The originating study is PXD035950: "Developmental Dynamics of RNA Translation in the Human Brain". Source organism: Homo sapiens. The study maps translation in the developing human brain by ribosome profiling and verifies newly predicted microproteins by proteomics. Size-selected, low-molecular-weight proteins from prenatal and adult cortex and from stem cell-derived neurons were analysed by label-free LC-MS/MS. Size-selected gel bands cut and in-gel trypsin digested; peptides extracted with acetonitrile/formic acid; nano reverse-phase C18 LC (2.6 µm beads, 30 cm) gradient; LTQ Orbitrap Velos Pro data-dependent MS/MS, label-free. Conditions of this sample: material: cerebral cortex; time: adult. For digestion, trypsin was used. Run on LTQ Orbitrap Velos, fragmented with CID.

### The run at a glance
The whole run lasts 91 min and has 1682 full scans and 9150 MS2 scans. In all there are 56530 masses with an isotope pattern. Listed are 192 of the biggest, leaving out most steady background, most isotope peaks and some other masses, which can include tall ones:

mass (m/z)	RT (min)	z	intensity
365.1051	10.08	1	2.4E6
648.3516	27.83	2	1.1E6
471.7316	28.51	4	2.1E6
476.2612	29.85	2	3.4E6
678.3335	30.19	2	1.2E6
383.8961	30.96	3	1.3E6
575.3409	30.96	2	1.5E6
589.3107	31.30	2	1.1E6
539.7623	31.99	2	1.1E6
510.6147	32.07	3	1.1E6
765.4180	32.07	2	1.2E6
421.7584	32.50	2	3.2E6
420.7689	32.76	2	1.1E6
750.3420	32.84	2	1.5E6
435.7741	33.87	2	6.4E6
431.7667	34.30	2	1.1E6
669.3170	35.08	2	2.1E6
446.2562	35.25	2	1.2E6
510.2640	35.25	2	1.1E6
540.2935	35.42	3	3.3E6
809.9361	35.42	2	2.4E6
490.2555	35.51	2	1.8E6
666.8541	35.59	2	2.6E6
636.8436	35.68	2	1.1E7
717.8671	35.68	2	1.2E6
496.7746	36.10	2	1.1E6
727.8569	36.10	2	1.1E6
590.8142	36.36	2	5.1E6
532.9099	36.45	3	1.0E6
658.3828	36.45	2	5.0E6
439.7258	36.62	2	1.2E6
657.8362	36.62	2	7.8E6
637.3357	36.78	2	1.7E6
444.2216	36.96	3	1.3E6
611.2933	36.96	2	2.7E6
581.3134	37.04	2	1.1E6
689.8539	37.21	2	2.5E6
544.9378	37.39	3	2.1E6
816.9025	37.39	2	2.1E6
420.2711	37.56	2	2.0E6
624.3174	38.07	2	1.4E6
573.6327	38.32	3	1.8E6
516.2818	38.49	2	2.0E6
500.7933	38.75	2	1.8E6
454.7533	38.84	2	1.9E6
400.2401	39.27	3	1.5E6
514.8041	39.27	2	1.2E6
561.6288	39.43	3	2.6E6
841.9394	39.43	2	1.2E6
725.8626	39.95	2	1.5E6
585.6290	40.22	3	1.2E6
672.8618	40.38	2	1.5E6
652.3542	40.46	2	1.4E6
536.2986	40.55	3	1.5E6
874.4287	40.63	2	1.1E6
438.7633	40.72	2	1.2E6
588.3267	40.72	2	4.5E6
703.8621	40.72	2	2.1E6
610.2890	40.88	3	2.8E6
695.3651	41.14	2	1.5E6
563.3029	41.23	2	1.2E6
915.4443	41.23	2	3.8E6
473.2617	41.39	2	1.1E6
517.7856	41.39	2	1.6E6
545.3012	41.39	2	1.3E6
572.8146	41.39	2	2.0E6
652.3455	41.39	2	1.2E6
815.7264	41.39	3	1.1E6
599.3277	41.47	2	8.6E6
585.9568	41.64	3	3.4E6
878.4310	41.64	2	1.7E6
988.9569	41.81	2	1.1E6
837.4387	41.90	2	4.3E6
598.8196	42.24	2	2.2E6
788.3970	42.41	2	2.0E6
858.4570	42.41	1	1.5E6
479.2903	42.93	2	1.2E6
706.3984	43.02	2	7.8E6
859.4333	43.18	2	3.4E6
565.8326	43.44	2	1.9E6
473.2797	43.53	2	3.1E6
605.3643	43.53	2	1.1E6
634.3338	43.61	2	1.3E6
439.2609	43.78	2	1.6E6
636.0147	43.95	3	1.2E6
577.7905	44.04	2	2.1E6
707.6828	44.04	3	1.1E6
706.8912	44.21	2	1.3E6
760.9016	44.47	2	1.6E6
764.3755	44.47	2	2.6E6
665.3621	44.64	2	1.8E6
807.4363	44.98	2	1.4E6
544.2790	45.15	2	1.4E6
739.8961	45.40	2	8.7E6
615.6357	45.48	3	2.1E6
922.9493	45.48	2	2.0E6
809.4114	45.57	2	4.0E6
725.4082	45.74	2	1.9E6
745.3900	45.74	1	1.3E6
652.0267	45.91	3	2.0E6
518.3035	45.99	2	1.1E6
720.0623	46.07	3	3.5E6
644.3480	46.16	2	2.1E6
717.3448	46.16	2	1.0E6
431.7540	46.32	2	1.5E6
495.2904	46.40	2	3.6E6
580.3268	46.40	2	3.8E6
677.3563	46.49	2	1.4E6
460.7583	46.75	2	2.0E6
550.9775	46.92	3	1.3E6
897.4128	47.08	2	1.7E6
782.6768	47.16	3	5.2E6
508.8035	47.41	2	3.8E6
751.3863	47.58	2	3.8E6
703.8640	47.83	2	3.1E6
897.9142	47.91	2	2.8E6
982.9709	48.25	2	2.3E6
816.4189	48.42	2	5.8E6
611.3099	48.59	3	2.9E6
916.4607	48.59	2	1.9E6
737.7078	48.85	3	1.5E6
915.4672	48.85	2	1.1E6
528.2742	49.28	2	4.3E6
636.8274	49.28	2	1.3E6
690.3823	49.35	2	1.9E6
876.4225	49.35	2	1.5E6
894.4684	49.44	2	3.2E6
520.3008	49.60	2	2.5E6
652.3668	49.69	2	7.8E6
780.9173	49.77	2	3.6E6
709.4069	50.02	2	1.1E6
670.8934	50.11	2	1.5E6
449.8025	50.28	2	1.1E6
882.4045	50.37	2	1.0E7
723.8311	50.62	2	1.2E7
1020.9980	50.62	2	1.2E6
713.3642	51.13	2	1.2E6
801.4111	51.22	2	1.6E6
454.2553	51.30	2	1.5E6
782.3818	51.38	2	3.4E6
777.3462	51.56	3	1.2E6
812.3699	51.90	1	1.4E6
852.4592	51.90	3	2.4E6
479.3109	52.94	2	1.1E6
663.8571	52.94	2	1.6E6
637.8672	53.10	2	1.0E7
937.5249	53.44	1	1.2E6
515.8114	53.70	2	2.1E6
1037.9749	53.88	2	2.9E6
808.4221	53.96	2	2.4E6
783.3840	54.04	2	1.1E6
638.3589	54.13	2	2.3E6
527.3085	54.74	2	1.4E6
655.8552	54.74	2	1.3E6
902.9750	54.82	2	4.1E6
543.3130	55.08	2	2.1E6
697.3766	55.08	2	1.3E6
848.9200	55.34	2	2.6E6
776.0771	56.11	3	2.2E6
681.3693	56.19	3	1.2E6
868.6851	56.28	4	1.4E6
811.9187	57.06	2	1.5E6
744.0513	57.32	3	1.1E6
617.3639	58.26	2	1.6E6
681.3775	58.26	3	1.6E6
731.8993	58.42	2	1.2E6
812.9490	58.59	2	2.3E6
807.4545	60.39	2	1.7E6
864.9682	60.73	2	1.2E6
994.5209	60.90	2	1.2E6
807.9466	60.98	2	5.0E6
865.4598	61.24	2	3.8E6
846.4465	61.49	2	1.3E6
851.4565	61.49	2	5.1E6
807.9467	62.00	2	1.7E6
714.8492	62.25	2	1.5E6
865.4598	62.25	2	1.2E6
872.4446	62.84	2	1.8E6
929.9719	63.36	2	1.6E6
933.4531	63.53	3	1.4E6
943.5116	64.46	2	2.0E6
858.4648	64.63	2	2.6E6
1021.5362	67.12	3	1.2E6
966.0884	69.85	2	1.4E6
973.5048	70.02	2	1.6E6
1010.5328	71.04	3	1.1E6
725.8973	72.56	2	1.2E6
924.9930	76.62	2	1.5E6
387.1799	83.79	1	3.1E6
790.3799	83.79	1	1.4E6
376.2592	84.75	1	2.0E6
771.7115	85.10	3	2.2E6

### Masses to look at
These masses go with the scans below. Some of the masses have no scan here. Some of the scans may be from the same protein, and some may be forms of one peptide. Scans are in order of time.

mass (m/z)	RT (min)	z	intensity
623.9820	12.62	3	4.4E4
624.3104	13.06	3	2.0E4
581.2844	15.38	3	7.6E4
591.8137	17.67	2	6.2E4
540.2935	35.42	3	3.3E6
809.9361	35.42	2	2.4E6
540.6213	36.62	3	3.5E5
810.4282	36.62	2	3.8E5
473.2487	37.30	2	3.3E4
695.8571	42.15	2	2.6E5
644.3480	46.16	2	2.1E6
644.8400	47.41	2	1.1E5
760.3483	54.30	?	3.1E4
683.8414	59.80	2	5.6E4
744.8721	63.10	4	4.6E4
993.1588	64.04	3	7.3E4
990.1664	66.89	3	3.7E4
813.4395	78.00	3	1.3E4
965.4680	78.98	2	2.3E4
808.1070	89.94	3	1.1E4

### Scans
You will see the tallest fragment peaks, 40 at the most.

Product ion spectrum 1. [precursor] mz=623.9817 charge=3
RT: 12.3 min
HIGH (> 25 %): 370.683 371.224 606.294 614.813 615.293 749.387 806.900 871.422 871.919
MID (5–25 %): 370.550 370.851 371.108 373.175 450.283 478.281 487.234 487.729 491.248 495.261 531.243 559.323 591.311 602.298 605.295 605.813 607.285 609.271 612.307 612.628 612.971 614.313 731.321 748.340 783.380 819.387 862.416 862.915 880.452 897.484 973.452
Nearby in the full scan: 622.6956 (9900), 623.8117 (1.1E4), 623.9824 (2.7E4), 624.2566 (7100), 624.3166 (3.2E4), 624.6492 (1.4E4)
What each peak is: y5 491.248 | y7 748.340 | y9 973.452 | y9^2 487.234 | y14^2 749.387 | y15^2 806.900 | y16^2 871.422 | b3 373.175 | b8 897.484 | b14^2 783.380 | b16^2 862.416 | y7-NH3 731.321 | y16-NH3^2 862.915 | b8-NH3 880.452 | y16^2 13C 871.919
Interpretation: KEDLRPSAPQQEGEASK 0.99
Protein: Gamma-synuclein (SNCG, O76070)

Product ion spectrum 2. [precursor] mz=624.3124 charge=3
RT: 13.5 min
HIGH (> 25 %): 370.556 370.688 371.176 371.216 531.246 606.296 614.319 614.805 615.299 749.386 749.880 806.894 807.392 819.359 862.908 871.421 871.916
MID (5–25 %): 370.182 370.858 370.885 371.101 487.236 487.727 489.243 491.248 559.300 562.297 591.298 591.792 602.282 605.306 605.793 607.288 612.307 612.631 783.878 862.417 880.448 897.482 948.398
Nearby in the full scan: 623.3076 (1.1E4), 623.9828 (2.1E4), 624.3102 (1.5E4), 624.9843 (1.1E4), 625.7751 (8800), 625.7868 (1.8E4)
Relative to scan 1, the neutral mass is about 0.99 Da heavier. Recurring here: that scan's b8 and y5. Moved by the same mass, divided by the ion's charge: scan 1's b14^2 to 783.878, b16^2 to 862.908, y9^2 to 487.727, y14^2 to 749.880, y15^2 to 807.392.
What each peak is: y5 491.248 | y9^2 487.727 | y14^2 749.880 | y15^2 807.392 | y16^2 871.916 | b8 897.482 | b10^2 562.297 | b14^2 783.878 | b16^2 862.908 | y6-H2O 602.282 | b8-NH3 880.448
Interpretation: KEDLRPSAPQ[Deamidated]QEGEASK 0.75 / KEDLRPSAPQQ[Deamidated]EGEASK 0.20
The peaks do not settle the modification site.
Protein: Gamma-synuclein (SNCG, O76070)

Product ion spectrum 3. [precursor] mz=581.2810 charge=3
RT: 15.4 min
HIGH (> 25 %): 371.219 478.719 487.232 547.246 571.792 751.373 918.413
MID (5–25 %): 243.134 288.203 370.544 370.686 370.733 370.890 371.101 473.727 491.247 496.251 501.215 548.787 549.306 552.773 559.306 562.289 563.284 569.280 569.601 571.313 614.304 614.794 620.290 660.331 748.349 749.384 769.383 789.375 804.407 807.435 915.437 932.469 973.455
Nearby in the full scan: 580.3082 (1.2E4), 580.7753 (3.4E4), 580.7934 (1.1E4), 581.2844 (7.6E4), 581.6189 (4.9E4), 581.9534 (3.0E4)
Relative to scan 1, this peptide measures about 128.10 Da lighter. Shared peaks include scan 1's y5, y7, y9, y9^2 and y14^2. Shifted by that mass: that scan's b8 to 769.383 (b7 here).
What each peak is: y5 491.247 | y6 620.290 | y7 748.349 | y9 973.455 | y9^2 487.232 | y12^2 614.794 | y14^2 749.384 | b7 769.383 | y9-NH3^2 478.719 | b4-H2O 496.251 | b7-H2O 751.373 | b10-H2O^2 552.773
Interpretation: EDLRPSAPQQEGEASK 0.90
Protein: Gamma-synuclein (SNCG, O76070)

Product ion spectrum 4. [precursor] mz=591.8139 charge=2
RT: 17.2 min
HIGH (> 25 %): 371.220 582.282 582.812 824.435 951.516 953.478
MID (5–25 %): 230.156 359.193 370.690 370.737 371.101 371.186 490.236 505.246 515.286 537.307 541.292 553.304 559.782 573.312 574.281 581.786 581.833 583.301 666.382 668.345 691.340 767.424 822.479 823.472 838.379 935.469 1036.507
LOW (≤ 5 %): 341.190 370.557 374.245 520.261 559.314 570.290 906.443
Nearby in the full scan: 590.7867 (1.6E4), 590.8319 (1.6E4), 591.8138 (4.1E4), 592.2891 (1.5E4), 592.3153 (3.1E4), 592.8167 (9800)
What each peak is: y4 374.245 | y5 537.307 | y6 668.345 | y7 767.424 | y8 824.435 | y9 953.478 | y10^2 541.292 | b3 359.193 | b5 515.286 | b10 1036.507 | y9-H2O 935.469 | p-H2O^2 582.812 | p-NH3^2 583.301
Interpretation: TKEGVMYVGAK 0.99
Protein: Gamma-synuclein (SNCG, O76070)

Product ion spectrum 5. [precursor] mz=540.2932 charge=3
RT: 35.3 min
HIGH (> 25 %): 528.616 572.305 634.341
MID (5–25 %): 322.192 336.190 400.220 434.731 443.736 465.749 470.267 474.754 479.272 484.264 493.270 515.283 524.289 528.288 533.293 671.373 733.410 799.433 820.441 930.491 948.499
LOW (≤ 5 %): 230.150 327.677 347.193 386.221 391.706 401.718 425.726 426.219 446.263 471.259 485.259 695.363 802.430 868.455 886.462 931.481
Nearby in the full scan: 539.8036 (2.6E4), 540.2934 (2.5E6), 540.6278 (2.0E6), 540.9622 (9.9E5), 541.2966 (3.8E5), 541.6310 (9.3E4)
What each peak is: y3 347.193 | y4 446.263 | y5 533.293 | y6 634.341 | y7 733.410 | y8 820.441 | y9 948.499 | y9^2 474.754 | y10^2 524.289 | y13^2 695.363 | b2 230.150 | b5 572.305 | b6 671.373 | b6^2 336.190 | b7 799.433 | b7^2 400.220 | b8 886.462 | b8^2 443.736 | b9^2 493.270 | y5-H2O 515.283 | y8-H2O 802.430 | y8-H2O^2 401.718 | y9-H2O 930.491 | y9-NH3 931.481 | y9-H2O^2 465.749 | b6-NH3^2 327.677 | b7-NH3^2 391.706 | b8-H2O 868.455 | b8-H2O^2 434.731 | b9-H2O^2 484.264 | int. KENV 471.259
Interpretation: TKENVVQSVTSVAEK 0.99
Protein: Gamma-synuclein (SNCG, O76070)

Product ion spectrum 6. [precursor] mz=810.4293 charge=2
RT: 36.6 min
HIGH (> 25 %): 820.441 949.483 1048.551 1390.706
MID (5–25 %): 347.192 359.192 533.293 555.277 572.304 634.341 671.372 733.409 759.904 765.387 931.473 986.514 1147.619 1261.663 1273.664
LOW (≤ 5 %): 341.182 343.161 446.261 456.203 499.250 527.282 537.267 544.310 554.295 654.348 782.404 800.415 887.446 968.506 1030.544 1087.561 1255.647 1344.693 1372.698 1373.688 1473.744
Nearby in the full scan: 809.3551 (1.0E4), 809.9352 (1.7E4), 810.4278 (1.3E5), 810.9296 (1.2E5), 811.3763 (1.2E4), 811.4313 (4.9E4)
Against scan 5, this peptide measures about 0.99 Da heavier. Recurring here: that scan's b5, b6, y3, y4, y5, y6, y7 and y8. Moved by the same mass: that scan's b7 to 800.415, b8 to 887.446, y9 to 949.483.
What each peak is: y3 347.192 | y4 446.261 | y5 533.293 | y6 634.341 | y7 733.409 | y8 820.441 | y9 949.483 | y10 1048.551 | y11 1147.619 | y12 1261.663 | y13 1390.706 | y14^2 759.904 | b3 359.192 | b5 572.304 | b6 671.372 | b7 800.415 | b8 887.446 | b9 986.514 | b10 1087.561 | b12 1273.664 | b13 1344.693 | b14 1473.744 | y9-H2O 931.473 | y10-H2O 1030.544 | y13-H2O 1372.698 | y13-NH3 1373.688 | b3-H2O 341.182 | b5-H2O 554.295 | b5-NH3 555.277 | b6-NH3 654.348 | b7-H2O 782.404 | b9-H2O 968.506 | b12-H2O 1255.647 | a5 544.310 | int. ENV 343.161
Interpretation: TKENVVQ[Deamidated]SVTSVAEK 0.99
Protein: Gamma-synuclein (SNCG, O76070)

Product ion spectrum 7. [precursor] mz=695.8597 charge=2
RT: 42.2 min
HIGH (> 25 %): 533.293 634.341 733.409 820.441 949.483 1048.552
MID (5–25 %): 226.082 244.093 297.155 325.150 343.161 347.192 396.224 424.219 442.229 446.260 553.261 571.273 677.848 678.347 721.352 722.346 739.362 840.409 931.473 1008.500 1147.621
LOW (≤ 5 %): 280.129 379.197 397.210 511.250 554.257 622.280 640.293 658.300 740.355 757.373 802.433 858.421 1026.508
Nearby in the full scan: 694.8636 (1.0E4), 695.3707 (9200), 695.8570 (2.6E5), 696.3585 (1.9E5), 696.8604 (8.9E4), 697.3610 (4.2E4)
Relative to scan 6, this peptide measures about 229.14 Da lighter. Recurring here: that scan's y4, y5, y6, y7, y8, y9, y10 and y11. Shifted by that mass: that scan's b5 to 343.161 (b3 here), b6 to 442.229 (b4 here), b7 to 571.273 (b5 here), b8 to 658.300 (b6 here), b9 to 757.373 (b7 here).
What each peak is: y3 347.192 | y4 446.260 | y5 533.293 | y6 634.341 | y7 733.409 | y8 820.441 | y9 949.483 | y10 1048.552 | y11 1147.621 | b2 244.093 | b3 343.161 | b4 442.229 | b5 571.273 | b6 658.300 | b7 757.373 | b8 858.421 | y8-H2O 802.433 | y9-H2O 931.473 | b2-H2O 226.082 | b3-H2O 325.150 | b4-H2O 424.219 | b5-H2O 553.261 | b6-H2O 640.293 | b7-H2O 739.362 | b8-H2O 840.409 | b10-H2O 1026.508
Interpretation: ENVVQ[Deamidated]SVTSVAEK 0.99
Protein: Gamma-synuclein (SNCG, O76070)

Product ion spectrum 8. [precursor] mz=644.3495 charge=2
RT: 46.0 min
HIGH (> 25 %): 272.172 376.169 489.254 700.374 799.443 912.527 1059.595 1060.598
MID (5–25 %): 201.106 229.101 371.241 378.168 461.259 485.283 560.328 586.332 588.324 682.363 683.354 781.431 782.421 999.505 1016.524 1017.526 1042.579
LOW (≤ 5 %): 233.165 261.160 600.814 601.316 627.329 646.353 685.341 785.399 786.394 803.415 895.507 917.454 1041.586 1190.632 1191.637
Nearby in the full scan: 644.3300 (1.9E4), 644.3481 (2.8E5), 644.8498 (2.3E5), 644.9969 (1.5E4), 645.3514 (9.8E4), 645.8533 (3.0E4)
What each peak is: y2 272.172 | y3 371.241 | y4 485.283 | y5 586.332 | y6 700.374 | y7 799.443 | y8 912.527 | y9 1059.595 | y10 1190.632 | b2 229.101 | b3 376.169 | b4 489.254 | b5 588.324 | b7 803.415 | b8 917.454 | b9 1016.524 | y6-H2O 682.363 | y6-NH3 683.354 | y7-H2O 781.431 | y7-NH3 782.421 | y8-NH3 895.507 | y9-H2O 1041.586 | b6-NH3 685.341 | b7-H2O 785.399 | b9-NH3 999.505 | a2 201.106 | a4 461.259 | a5 560.328 | int. FI-CO 233.165 | int. FI 261.160 | y9 13C 1060.598 | y10 13C 1191.637
Interpretation: PMFIVNTNVPR 0.99
Protein: Macrophage migration inhibitory factor (MIF, P14174)

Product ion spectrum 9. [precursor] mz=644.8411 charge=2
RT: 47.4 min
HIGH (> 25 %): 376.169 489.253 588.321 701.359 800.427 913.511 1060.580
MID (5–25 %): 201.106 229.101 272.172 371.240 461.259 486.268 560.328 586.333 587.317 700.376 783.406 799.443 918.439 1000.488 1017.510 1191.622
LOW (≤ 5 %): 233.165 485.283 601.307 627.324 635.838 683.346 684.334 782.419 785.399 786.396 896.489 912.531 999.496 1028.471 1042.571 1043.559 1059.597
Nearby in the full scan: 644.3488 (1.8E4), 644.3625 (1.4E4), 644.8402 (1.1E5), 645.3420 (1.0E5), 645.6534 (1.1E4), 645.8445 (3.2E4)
Against scan 8, the neutral mass is about 0.98 Da heavier. Recurring here: that scan's b2, b3, b4, b5, y2 and y3. Shifted by that mass: that scan's b8 to 918.439, b9 to 1017.510, y4 to 486.268, y5 to 587.317, y6 to 701.359.
What each peak is: y2 272.172 | y3 371.240 | y4 486.268 | y5 587.317 | y6 701.359 | y7 800.427 | y8 913.511 | y9 1060.580 | y10 1191.622 | b2 229.101 | b3 376.169 | b4 489.253 | b5 588.321 | b8 918.439 | b9 1017.510 | y6-H2O 683.346 | y6-NH3 684.334 | y7-H2O 782.419 | y7-NH3 783.406 | y8-NH3 896.489 | y9-H2O 1042.571 | y9-NH3 1043.559 | b7-H2O 785.399 | b9-H2O 999.496 | b9-NH3 1000.488 | a2 201.106 | a4 461.259 | a5 560.328 | p-H2O^2 635.838
Interpretation: PMFIVNTN[Deamidated]VPR 0.98
Protein: Macrophage migration inhibitory factor (MIF, P14174)

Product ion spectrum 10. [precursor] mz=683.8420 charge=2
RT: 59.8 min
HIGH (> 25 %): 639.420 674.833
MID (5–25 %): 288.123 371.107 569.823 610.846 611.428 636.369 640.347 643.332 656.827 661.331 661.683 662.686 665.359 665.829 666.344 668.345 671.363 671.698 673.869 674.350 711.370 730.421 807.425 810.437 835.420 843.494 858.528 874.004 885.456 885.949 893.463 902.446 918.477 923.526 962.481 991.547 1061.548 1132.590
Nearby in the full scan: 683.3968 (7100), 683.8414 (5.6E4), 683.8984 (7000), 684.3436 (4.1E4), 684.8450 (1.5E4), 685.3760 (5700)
What each peak is: b6 661.331 | b9 962.481 | b10 1061.548 | b11 1132.590 | y3-H2O 288.123 | y8-H2O 835.420 | p-H2O^2 674.833
Interpretation: IGVDEFSTLVAES 0.90
Protein: Parvalbumin alpha (PVALB, P20472)

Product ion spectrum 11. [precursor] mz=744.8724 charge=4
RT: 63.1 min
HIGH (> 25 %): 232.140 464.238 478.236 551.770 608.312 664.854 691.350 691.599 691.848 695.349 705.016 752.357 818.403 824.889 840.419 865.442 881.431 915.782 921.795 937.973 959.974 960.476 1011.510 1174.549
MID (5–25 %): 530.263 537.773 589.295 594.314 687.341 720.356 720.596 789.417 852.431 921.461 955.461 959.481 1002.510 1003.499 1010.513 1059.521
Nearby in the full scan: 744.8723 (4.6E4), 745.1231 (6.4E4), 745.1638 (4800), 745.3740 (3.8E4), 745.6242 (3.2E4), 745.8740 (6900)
What each peak is: y2 232.140 | y5 589.295 | y6 752.357 | y7 865.442 | y9 1059.521 | y9^2 530.263 | y10 1174.549 | y14^2 824.889 | y15^2 881.431 | y16^2 937.973 | y17^2 1011.510 | y18^3 720.356 | y21^3 840.419 | y23^3 921.461 | y23^4 691.350 | b7 818.403 | b8 955.461 | b8^2 478.236 | b9^2 551.770 | b10^2 608.312 | b11^2 664.854 | b14^2 852.431 | b16^2 959.481 | b23^3 915.782 | y23^4 13C 691.599 | y23^4 13C2 691.848 | y23^3 13C 921.795
Interpretation: VDDKVNFHFILFNNVDGHLYELDGR 0.99
Protein: Ubiquitin carboxyl-terminal hydrolase isozyme L1 (UCHL1, P09936)

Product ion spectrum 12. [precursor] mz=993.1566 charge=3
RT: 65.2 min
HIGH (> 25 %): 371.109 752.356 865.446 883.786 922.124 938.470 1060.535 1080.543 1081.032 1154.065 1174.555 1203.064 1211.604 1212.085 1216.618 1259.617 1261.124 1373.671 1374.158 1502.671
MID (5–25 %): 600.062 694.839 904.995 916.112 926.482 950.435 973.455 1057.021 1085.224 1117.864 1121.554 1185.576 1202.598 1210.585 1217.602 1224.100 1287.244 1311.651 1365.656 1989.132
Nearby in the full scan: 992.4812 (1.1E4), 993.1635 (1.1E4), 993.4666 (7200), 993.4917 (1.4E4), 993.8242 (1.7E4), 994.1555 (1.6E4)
Relative to scan 11, the neutral mass is about 0.99 Da heavier. Recurring here: scan 11's y6, y7 and y10. Moved by the same mass, divided by the ion's charge: scan 11's y16^2 to 938.470.
What each peak is: y6 752.356 | y7 865.446 | y10 1174.555 | y13 1502.671 | y16^2 938.470 | y18^2 1080.543 | y19^2 1154.065 | b18^2 1057.021 | b21^2 1259.617 | b23^2 1373.671 | y20-NH3^2 1202.598 | b11-NH3 1311.651
Interpretation: VDDKVNFHFILFN[Deamidated]NVDGHLYELDGR 0.50 / VDDKVNFHFILFNN[Deamidated]VDGHLYELDGR 0.30
The peaks do not settle the modification site.
Protein: Ubiquitin carboxyl-terminal hydrolase isozyme L1 (UCHL1, P09936)

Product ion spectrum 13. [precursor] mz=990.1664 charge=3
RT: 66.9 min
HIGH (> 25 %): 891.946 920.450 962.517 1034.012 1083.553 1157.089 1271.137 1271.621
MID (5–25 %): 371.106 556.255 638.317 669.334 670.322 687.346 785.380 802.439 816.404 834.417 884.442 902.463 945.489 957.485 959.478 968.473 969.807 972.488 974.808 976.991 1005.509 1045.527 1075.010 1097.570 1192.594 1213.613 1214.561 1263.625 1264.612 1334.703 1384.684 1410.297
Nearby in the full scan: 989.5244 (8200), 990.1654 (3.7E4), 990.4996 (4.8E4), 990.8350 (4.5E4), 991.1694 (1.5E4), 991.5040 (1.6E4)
What each peak is: y8 802.439 | y10 1045.527 | y11 1192.594 | y12 1263.625 | y17^2 891.946 | y18^2 920.450 | y19^2 976.991 | y20^2 1005.509 | y21^2 1034.012 | y22^2 1083.553 | y23^2 1157.089 | y24^2 1213.613 | y25^2 1271.137 | y28^2 1384.684 | b9 902.463 | b10 959.478 | y16-H2O^2 834.417 | y19-NH3^2 968.473 | b7-H2O 638.317 | b8-H2O 785.380 | b9-H2O 884.442 | b22-H2O^2 1075.010
Interpretation: EAGGIDLFVGGIGPDGHIAFNEPGSSLVSR 0.90
Protein: Glucosamine-6-phosphate deaminase 2 (GNPDA2, Q8TDQ7)

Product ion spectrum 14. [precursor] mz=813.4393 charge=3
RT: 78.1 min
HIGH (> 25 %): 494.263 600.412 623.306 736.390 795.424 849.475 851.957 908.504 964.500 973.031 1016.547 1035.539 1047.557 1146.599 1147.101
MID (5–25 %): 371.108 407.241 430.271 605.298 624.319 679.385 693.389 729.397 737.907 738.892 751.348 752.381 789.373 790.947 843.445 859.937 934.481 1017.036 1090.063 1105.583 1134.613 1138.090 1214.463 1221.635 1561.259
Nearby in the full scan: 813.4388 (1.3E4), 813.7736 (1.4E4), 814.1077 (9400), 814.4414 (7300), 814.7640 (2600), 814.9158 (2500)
What each peak is: y4 494.263 | y5 623.306 | y6 736.390 | y7 849.475 | y8 964.500 | y9 1035.539 | y10 1134.613 | y11 1221.635 | b8 934.481 | b9 1047.557 | b14^2 737.907 | b15^2 795.424 | b16^2 851.957 | b17^2 908.504 | b18^2 973.031 | b19^2 1016.547 | b20^2 1090.063 | b21^2 1146.599 | y5-H2O 605.298 | b13-H2O^2 693.389 | b14-NH3^2 729.397 | b16-NH3^2 843.445 | b21-NH3^2 1138.090 | b21^2 13C 1147.101
Interpretation: LKGYTNWAIGLSVADLIESM[Oxidation]LK 0.99
Protein: L-lactate dehydrogenase B chain (LDHB, P07195)

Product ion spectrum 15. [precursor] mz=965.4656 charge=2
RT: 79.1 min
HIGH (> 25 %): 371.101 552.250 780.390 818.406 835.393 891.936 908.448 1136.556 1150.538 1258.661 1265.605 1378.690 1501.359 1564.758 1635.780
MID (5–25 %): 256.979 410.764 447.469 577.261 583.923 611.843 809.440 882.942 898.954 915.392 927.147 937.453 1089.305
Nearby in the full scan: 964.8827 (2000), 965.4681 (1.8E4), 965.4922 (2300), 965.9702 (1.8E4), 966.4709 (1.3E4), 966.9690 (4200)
What each peak is: y4 552.250 | y9 1150.538 | b6 780.390 | b7 908.448 | b9 1136.556 | b10 1265.605 | b11 1378.690 | b12 1564.758 | b13 1635.780 | b13^2 818.406 | b14^2 891.936 | b14-H2O^2 882.942
Interpretation: KEDFFIQDIEIWAFE 0.99
Protein: Oxidation resistance protein 1 (OXR1, Q8N573)

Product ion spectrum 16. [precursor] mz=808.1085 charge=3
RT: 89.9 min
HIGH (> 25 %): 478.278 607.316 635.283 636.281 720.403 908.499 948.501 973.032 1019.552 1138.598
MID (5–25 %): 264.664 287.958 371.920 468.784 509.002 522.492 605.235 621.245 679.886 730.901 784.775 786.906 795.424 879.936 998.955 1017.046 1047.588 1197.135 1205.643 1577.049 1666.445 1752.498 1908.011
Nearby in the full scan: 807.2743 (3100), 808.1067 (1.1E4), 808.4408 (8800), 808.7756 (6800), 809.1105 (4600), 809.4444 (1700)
Against scan 14, the neutral mass is about 15.99 Da lighter. The peaks in common include that scan's b15^2, b17^2 and b18^2. Shifted by that mass, divided by the ion's charge: that scan's b21^2 to 1138.598, y4 to 478.278, y5 to 607.316, y6 to 720.403, y8 to 948.501.
What each peak is: y4 478.278 | y5 607.316 | y6 720.403 | y8 948.501 | y9 1019.552 | y11 1205.643 | b9 1047.588 | b15^2 795.424 | b17^2 908.499 | b18^2 973.032 | b21^2 1138.598 | b15-NH3^2 786.906
Interpretation: LKGYTNWAIGLSVADLIESMLK 0.90
Protein: L-lactate dehydrogenase B chain (LDHB, P07195)

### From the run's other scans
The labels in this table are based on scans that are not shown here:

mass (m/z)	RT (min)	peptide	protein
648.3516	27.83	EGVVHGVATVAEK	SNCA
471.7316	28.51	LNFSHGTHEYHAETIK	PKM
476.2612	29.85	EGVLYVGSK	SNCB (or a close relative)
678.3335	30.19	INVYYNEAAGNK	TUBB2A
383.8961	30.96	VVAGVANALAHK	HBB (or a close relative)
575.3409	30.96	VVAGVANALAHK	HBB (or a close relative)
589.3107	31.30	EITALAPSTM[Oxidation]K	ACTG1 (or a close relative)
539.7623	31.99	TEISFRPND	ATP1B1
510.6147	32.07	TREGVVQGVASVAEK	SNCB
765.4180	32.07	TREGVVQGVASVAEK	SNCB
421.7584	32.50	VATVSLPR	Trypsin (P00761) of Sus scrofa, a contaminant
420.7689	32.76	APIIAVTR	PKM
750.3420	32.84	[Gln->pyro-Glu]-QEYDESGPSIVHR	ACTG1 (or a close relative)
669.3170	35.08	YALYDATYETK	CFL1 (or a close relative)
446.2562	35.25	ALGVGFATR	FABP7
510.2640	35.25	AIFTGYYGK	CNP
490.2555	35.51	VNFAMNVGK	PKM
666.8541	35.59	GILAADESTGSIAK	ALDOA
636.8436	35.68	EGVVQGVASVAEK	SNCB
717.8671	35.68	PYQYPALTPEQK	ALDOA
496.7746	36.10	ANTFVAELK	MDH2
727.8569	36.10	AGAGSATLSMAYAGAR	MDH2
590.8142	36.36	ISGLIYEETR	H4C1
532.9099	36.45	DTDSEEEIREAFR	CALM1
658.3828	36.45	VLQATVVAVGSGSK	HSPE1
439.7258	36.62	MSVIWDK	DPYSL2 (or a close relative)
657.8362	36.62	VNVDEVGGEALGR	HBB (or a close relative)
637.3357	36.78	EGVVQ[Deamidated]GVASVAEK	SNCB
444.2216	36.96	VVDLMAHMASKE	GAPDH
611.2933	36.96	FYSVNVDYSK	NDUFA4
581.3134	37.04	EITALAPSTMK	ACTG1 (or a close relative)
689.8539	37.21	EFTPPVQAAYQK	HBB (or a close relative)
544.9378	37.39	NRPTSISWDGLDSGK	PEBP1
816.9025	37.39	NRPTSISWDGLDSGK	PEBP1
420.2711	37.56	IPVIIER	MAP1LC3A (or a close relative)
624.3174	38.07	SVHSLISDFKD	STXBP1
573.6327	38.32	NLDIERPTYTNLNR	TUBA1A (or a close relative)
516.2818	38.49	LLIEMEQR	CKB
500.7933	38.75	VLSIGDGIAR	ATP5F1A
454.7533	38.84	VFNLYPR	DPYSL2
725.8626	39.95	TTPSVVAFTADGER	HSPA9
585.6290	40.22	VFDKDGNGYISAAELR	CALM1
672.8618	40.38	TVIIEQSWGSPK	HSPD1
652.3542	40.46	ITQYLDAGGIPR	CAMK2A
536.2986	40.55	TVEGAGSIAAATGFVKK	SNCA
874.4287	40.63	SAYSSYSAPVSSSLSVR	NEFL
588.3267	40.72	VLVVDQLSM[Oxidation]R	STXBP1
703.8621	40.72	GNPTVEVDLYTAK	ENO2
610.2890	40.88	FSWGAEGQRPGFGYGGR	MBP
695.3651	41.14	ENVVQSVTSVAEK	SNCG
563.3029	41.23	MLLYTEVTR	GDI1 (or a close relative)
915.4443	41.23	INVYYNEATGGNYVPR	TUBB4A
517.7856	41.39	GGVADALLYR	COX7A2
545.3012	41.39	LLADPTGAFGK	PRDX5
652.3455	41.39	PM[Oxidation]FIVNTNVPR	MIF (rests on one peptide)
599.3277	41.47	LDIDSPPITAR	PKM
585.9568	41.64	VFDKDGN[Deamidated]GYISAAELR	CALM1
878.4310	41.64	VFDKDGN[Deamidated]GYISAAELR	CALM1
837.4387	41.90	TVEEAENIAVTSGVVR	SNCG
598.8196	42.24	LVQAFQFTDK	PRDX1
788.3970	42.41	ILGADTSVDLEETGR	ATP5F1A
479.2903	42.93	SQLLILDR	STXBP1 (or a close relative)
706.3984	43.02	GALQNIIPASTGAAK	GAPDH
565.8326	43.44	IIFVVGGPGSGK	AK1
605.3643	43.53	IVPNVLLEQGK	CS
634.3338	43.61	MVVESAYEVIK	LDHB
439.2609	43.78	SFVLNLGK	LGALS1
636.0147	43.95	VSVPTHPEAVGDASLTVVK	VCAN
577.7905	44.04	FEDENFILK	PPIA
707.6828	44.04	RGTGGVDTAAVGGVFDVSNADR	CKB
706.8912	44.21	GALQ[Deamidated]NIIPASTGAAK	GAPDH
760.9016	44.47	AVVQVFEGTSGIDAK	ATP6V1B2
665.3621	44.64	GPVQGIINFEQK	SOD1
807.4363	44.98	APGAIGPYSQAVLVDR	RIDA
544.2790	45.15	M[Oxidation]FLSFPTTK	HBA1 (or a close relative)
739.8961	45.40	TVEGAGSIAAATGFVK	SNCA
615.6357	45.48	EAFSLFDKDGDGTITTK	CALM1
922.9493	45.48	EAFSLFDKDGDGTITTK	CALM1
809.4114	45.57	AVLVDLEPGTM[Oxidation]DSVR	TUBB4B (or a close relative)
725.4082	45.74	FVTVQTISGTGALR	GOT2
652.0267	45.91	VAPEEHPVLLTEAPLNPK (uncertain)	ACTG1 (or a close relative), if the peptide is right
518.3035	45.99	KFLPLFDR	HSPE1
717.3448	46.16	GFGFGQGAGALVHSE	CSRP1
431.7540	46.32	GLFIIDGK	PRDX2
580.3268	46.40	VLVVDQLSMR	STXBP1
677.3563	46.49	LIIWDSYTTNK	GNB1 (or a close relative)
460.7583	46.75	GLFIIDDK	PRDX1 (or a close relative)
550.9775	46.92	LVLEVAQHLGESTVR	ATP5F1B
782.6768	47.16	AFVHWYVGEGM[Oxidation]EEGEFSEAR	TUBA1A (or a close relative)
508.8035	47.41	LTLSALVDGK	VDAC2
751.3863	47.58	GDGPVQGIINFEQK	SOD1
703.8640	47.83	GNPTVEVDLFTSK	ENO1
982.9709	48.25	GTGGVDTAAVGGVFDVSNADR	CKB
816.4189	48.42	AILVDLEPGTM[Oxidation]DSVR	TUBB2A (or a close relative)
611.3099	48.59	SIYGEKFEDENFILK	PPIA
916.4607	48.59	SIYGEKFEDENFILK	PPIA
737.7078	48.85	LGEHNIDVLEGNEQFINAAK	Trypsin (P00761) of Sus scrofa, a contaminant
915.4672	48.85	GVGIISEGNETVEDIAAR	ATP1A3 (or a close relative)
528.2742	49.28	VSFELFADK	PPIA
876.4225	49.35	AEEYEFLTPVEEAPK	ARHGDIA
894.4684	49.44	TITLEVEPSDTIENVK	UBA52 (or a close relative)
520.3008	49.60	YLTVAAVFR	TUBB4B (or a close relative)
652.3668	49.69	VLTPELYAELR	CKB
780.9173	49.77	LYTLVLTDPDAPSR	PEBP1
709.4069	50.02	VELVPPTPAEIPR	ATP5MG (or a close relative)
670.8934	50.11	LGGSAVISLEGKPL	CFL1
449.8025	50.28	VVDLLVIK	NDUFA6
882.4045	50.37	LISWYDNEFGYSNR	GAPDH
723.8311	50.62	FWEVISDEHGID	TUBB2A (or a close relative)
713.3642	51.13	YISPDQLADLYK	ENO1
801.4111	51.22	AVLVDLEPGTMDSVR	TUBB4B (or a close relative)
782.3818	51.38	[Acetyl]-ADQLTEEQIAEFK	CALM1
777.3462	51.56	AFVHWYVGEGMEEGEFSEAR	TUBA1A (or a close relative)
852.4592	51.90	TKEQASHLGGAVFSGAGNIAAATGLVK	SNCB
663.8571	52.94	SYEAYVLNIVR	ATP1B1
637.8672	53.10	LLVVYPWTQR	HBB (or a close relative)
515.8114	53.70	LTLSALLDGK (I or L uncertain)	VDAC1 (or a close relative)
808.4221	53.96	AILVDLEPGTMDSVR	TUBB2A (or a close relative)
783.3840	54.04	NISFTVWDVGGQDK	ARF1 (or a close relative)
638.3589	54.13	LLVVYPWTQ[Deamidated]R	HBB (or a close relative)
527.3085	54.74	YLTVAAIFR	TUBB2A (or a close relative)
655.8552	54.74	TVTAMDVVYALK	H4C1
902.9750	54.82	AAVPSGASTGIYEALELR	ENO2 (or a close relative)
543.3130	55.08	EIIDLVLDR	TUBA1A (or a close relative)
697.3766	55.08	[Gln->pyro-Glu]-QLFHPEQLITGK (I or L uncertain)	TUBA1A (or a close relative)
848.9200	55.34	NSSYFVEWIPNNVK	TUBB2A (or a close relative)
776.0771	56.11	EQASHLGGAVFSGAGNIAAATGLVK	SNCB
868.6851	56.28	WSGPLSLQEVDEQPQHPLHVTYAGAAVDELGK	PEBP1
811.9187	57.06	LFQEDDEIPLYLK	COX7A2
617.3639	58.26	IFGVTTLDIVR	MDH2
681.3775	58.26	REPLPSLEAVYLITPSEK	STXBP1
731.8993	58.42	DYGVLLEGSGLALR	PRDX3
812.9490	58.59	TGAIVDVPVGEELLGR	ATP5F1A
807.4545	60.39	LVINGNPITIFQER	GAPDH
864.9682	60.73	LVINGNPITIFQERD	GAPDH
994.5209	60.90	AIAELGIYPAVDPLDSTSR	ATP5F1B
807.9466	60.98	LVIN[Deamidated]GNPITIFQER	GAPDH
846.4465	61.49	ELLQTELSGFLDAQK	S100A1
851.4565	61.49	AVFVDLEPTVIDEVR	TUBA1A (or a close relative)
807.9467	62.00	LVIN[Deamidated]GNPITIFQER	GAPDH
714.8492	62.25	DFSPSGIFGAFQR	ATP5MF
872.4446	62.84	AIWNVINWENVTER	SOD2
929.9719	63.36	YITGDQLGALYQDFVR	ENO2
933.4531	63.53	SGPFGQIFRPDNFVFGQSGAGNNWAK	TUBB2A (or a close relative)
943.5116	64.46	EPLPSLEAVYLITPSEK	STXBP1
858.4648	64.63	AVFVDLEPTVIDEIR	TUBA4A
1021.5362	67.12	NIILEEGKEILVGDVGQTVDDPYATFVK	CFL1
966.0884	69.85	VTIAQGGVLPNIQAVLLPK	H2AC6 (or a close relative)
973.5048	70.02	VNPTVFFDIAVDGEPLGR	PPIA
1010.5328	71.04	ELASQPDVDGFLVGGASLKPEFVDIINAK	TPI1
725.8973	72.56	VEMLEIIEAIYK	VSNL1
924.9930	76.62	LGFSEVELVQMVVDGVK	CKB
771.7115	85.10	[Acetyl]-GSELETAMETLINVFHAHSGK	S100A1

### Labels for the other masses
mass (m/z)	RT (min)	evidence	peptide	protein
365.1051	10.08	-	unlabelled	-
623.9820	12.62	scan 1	KEDLRPSAPQQEGEASK	SNCG
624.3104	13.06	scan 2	KEDLRPSAPQ[Deamidated]QEGEASK (site uncertain)	SNCG
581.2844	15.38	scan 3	EDLRPSAPQQEGEASK	SNCG
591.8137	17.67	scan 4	TKEGVMYVGAK	SNCG
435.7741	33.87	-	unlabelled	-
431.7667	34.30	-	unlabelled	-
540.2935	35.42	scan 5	TKENVVQSVTSVAEK	SNCG
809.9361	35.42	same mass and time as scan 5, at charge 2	TKENVVQSVTSVAEK	SNCG
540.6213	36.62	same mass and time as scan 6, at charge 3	TKENVVQ[Deamidated]SVTSVAEK	SNCG
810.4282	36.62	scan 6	TKENVVQ[Deamidated]SVTSVAEK	SNCG
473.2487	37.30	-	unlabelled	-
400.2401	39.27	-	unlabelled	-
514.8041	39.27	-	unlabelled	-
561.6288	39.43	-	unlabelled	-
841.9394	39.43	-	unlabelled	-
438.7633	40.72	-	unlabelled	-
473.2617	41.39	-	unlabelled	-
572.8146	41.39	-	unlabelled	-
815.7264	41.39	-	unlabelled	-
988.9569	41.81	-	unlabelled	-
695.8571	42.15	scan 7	ENVVQ[Deamidated]SVTSVAEK	SNCG
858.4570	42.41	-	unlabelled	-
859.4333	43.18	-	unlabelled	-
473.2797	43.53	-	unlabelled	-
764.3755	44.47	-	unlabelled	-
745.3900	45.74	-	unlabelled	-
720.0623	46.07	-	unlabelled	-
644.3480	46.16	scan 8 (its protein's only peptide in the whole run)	PMFIVNTNVPR	MIF (rests on one peptide)
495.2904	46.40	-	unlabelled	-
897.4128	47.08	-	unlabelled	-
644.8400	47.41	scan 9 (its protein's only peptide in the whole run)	PMFIVNTN[Deamidated]VPR	MIF (rests on one peptide)
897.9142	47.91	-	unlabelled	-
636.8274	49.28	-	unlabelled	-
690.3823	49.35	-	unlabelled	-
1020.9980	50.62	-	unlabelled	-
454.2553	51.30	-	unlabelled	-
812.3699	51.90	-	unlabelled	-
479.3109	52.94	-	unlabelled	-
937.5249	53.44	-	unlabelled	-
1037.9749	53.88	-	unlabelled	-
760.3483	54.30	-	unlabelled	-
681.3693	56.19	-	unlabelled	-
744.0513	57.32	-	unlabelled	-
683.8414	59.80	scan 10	IGVDEFSTLVAES	PVALB
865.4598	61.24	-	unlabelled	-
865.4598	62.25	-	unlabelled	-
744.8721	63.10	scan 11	VDDKVNFHFILFNNVDGHLYELDGR	UCHL1
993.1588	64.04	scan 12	VDDKVNFHFILFN[Deamidated]NVDGHLYELDGR (site uncertain)	UCHL1
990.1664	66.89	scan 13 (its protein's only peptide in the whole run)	EAGGIDLFVGGIGPDGHIAFNEPGSSLVSR	GNPDA2 (rests on one peptide)
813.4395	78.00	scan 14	LKGYTNWAIGLSVADLIESM[Oxidation]LK	LDHB
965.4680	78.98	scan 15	KEDFFIQDIEIWAFE	OXR1
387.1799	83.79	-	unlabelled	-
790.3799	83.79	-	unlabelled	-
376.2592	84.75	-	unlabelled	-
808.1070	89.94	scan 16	LKGYTNWAIGLSVADLIESMLK	LDHB

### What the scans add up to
- Scans 1, 2, 3, 4, 5, 6 and 7: 5 peptides of Gamma-synuclein (SNCG, O76070). These scans cover residues 33-58 and 97-113 of its 127 residues.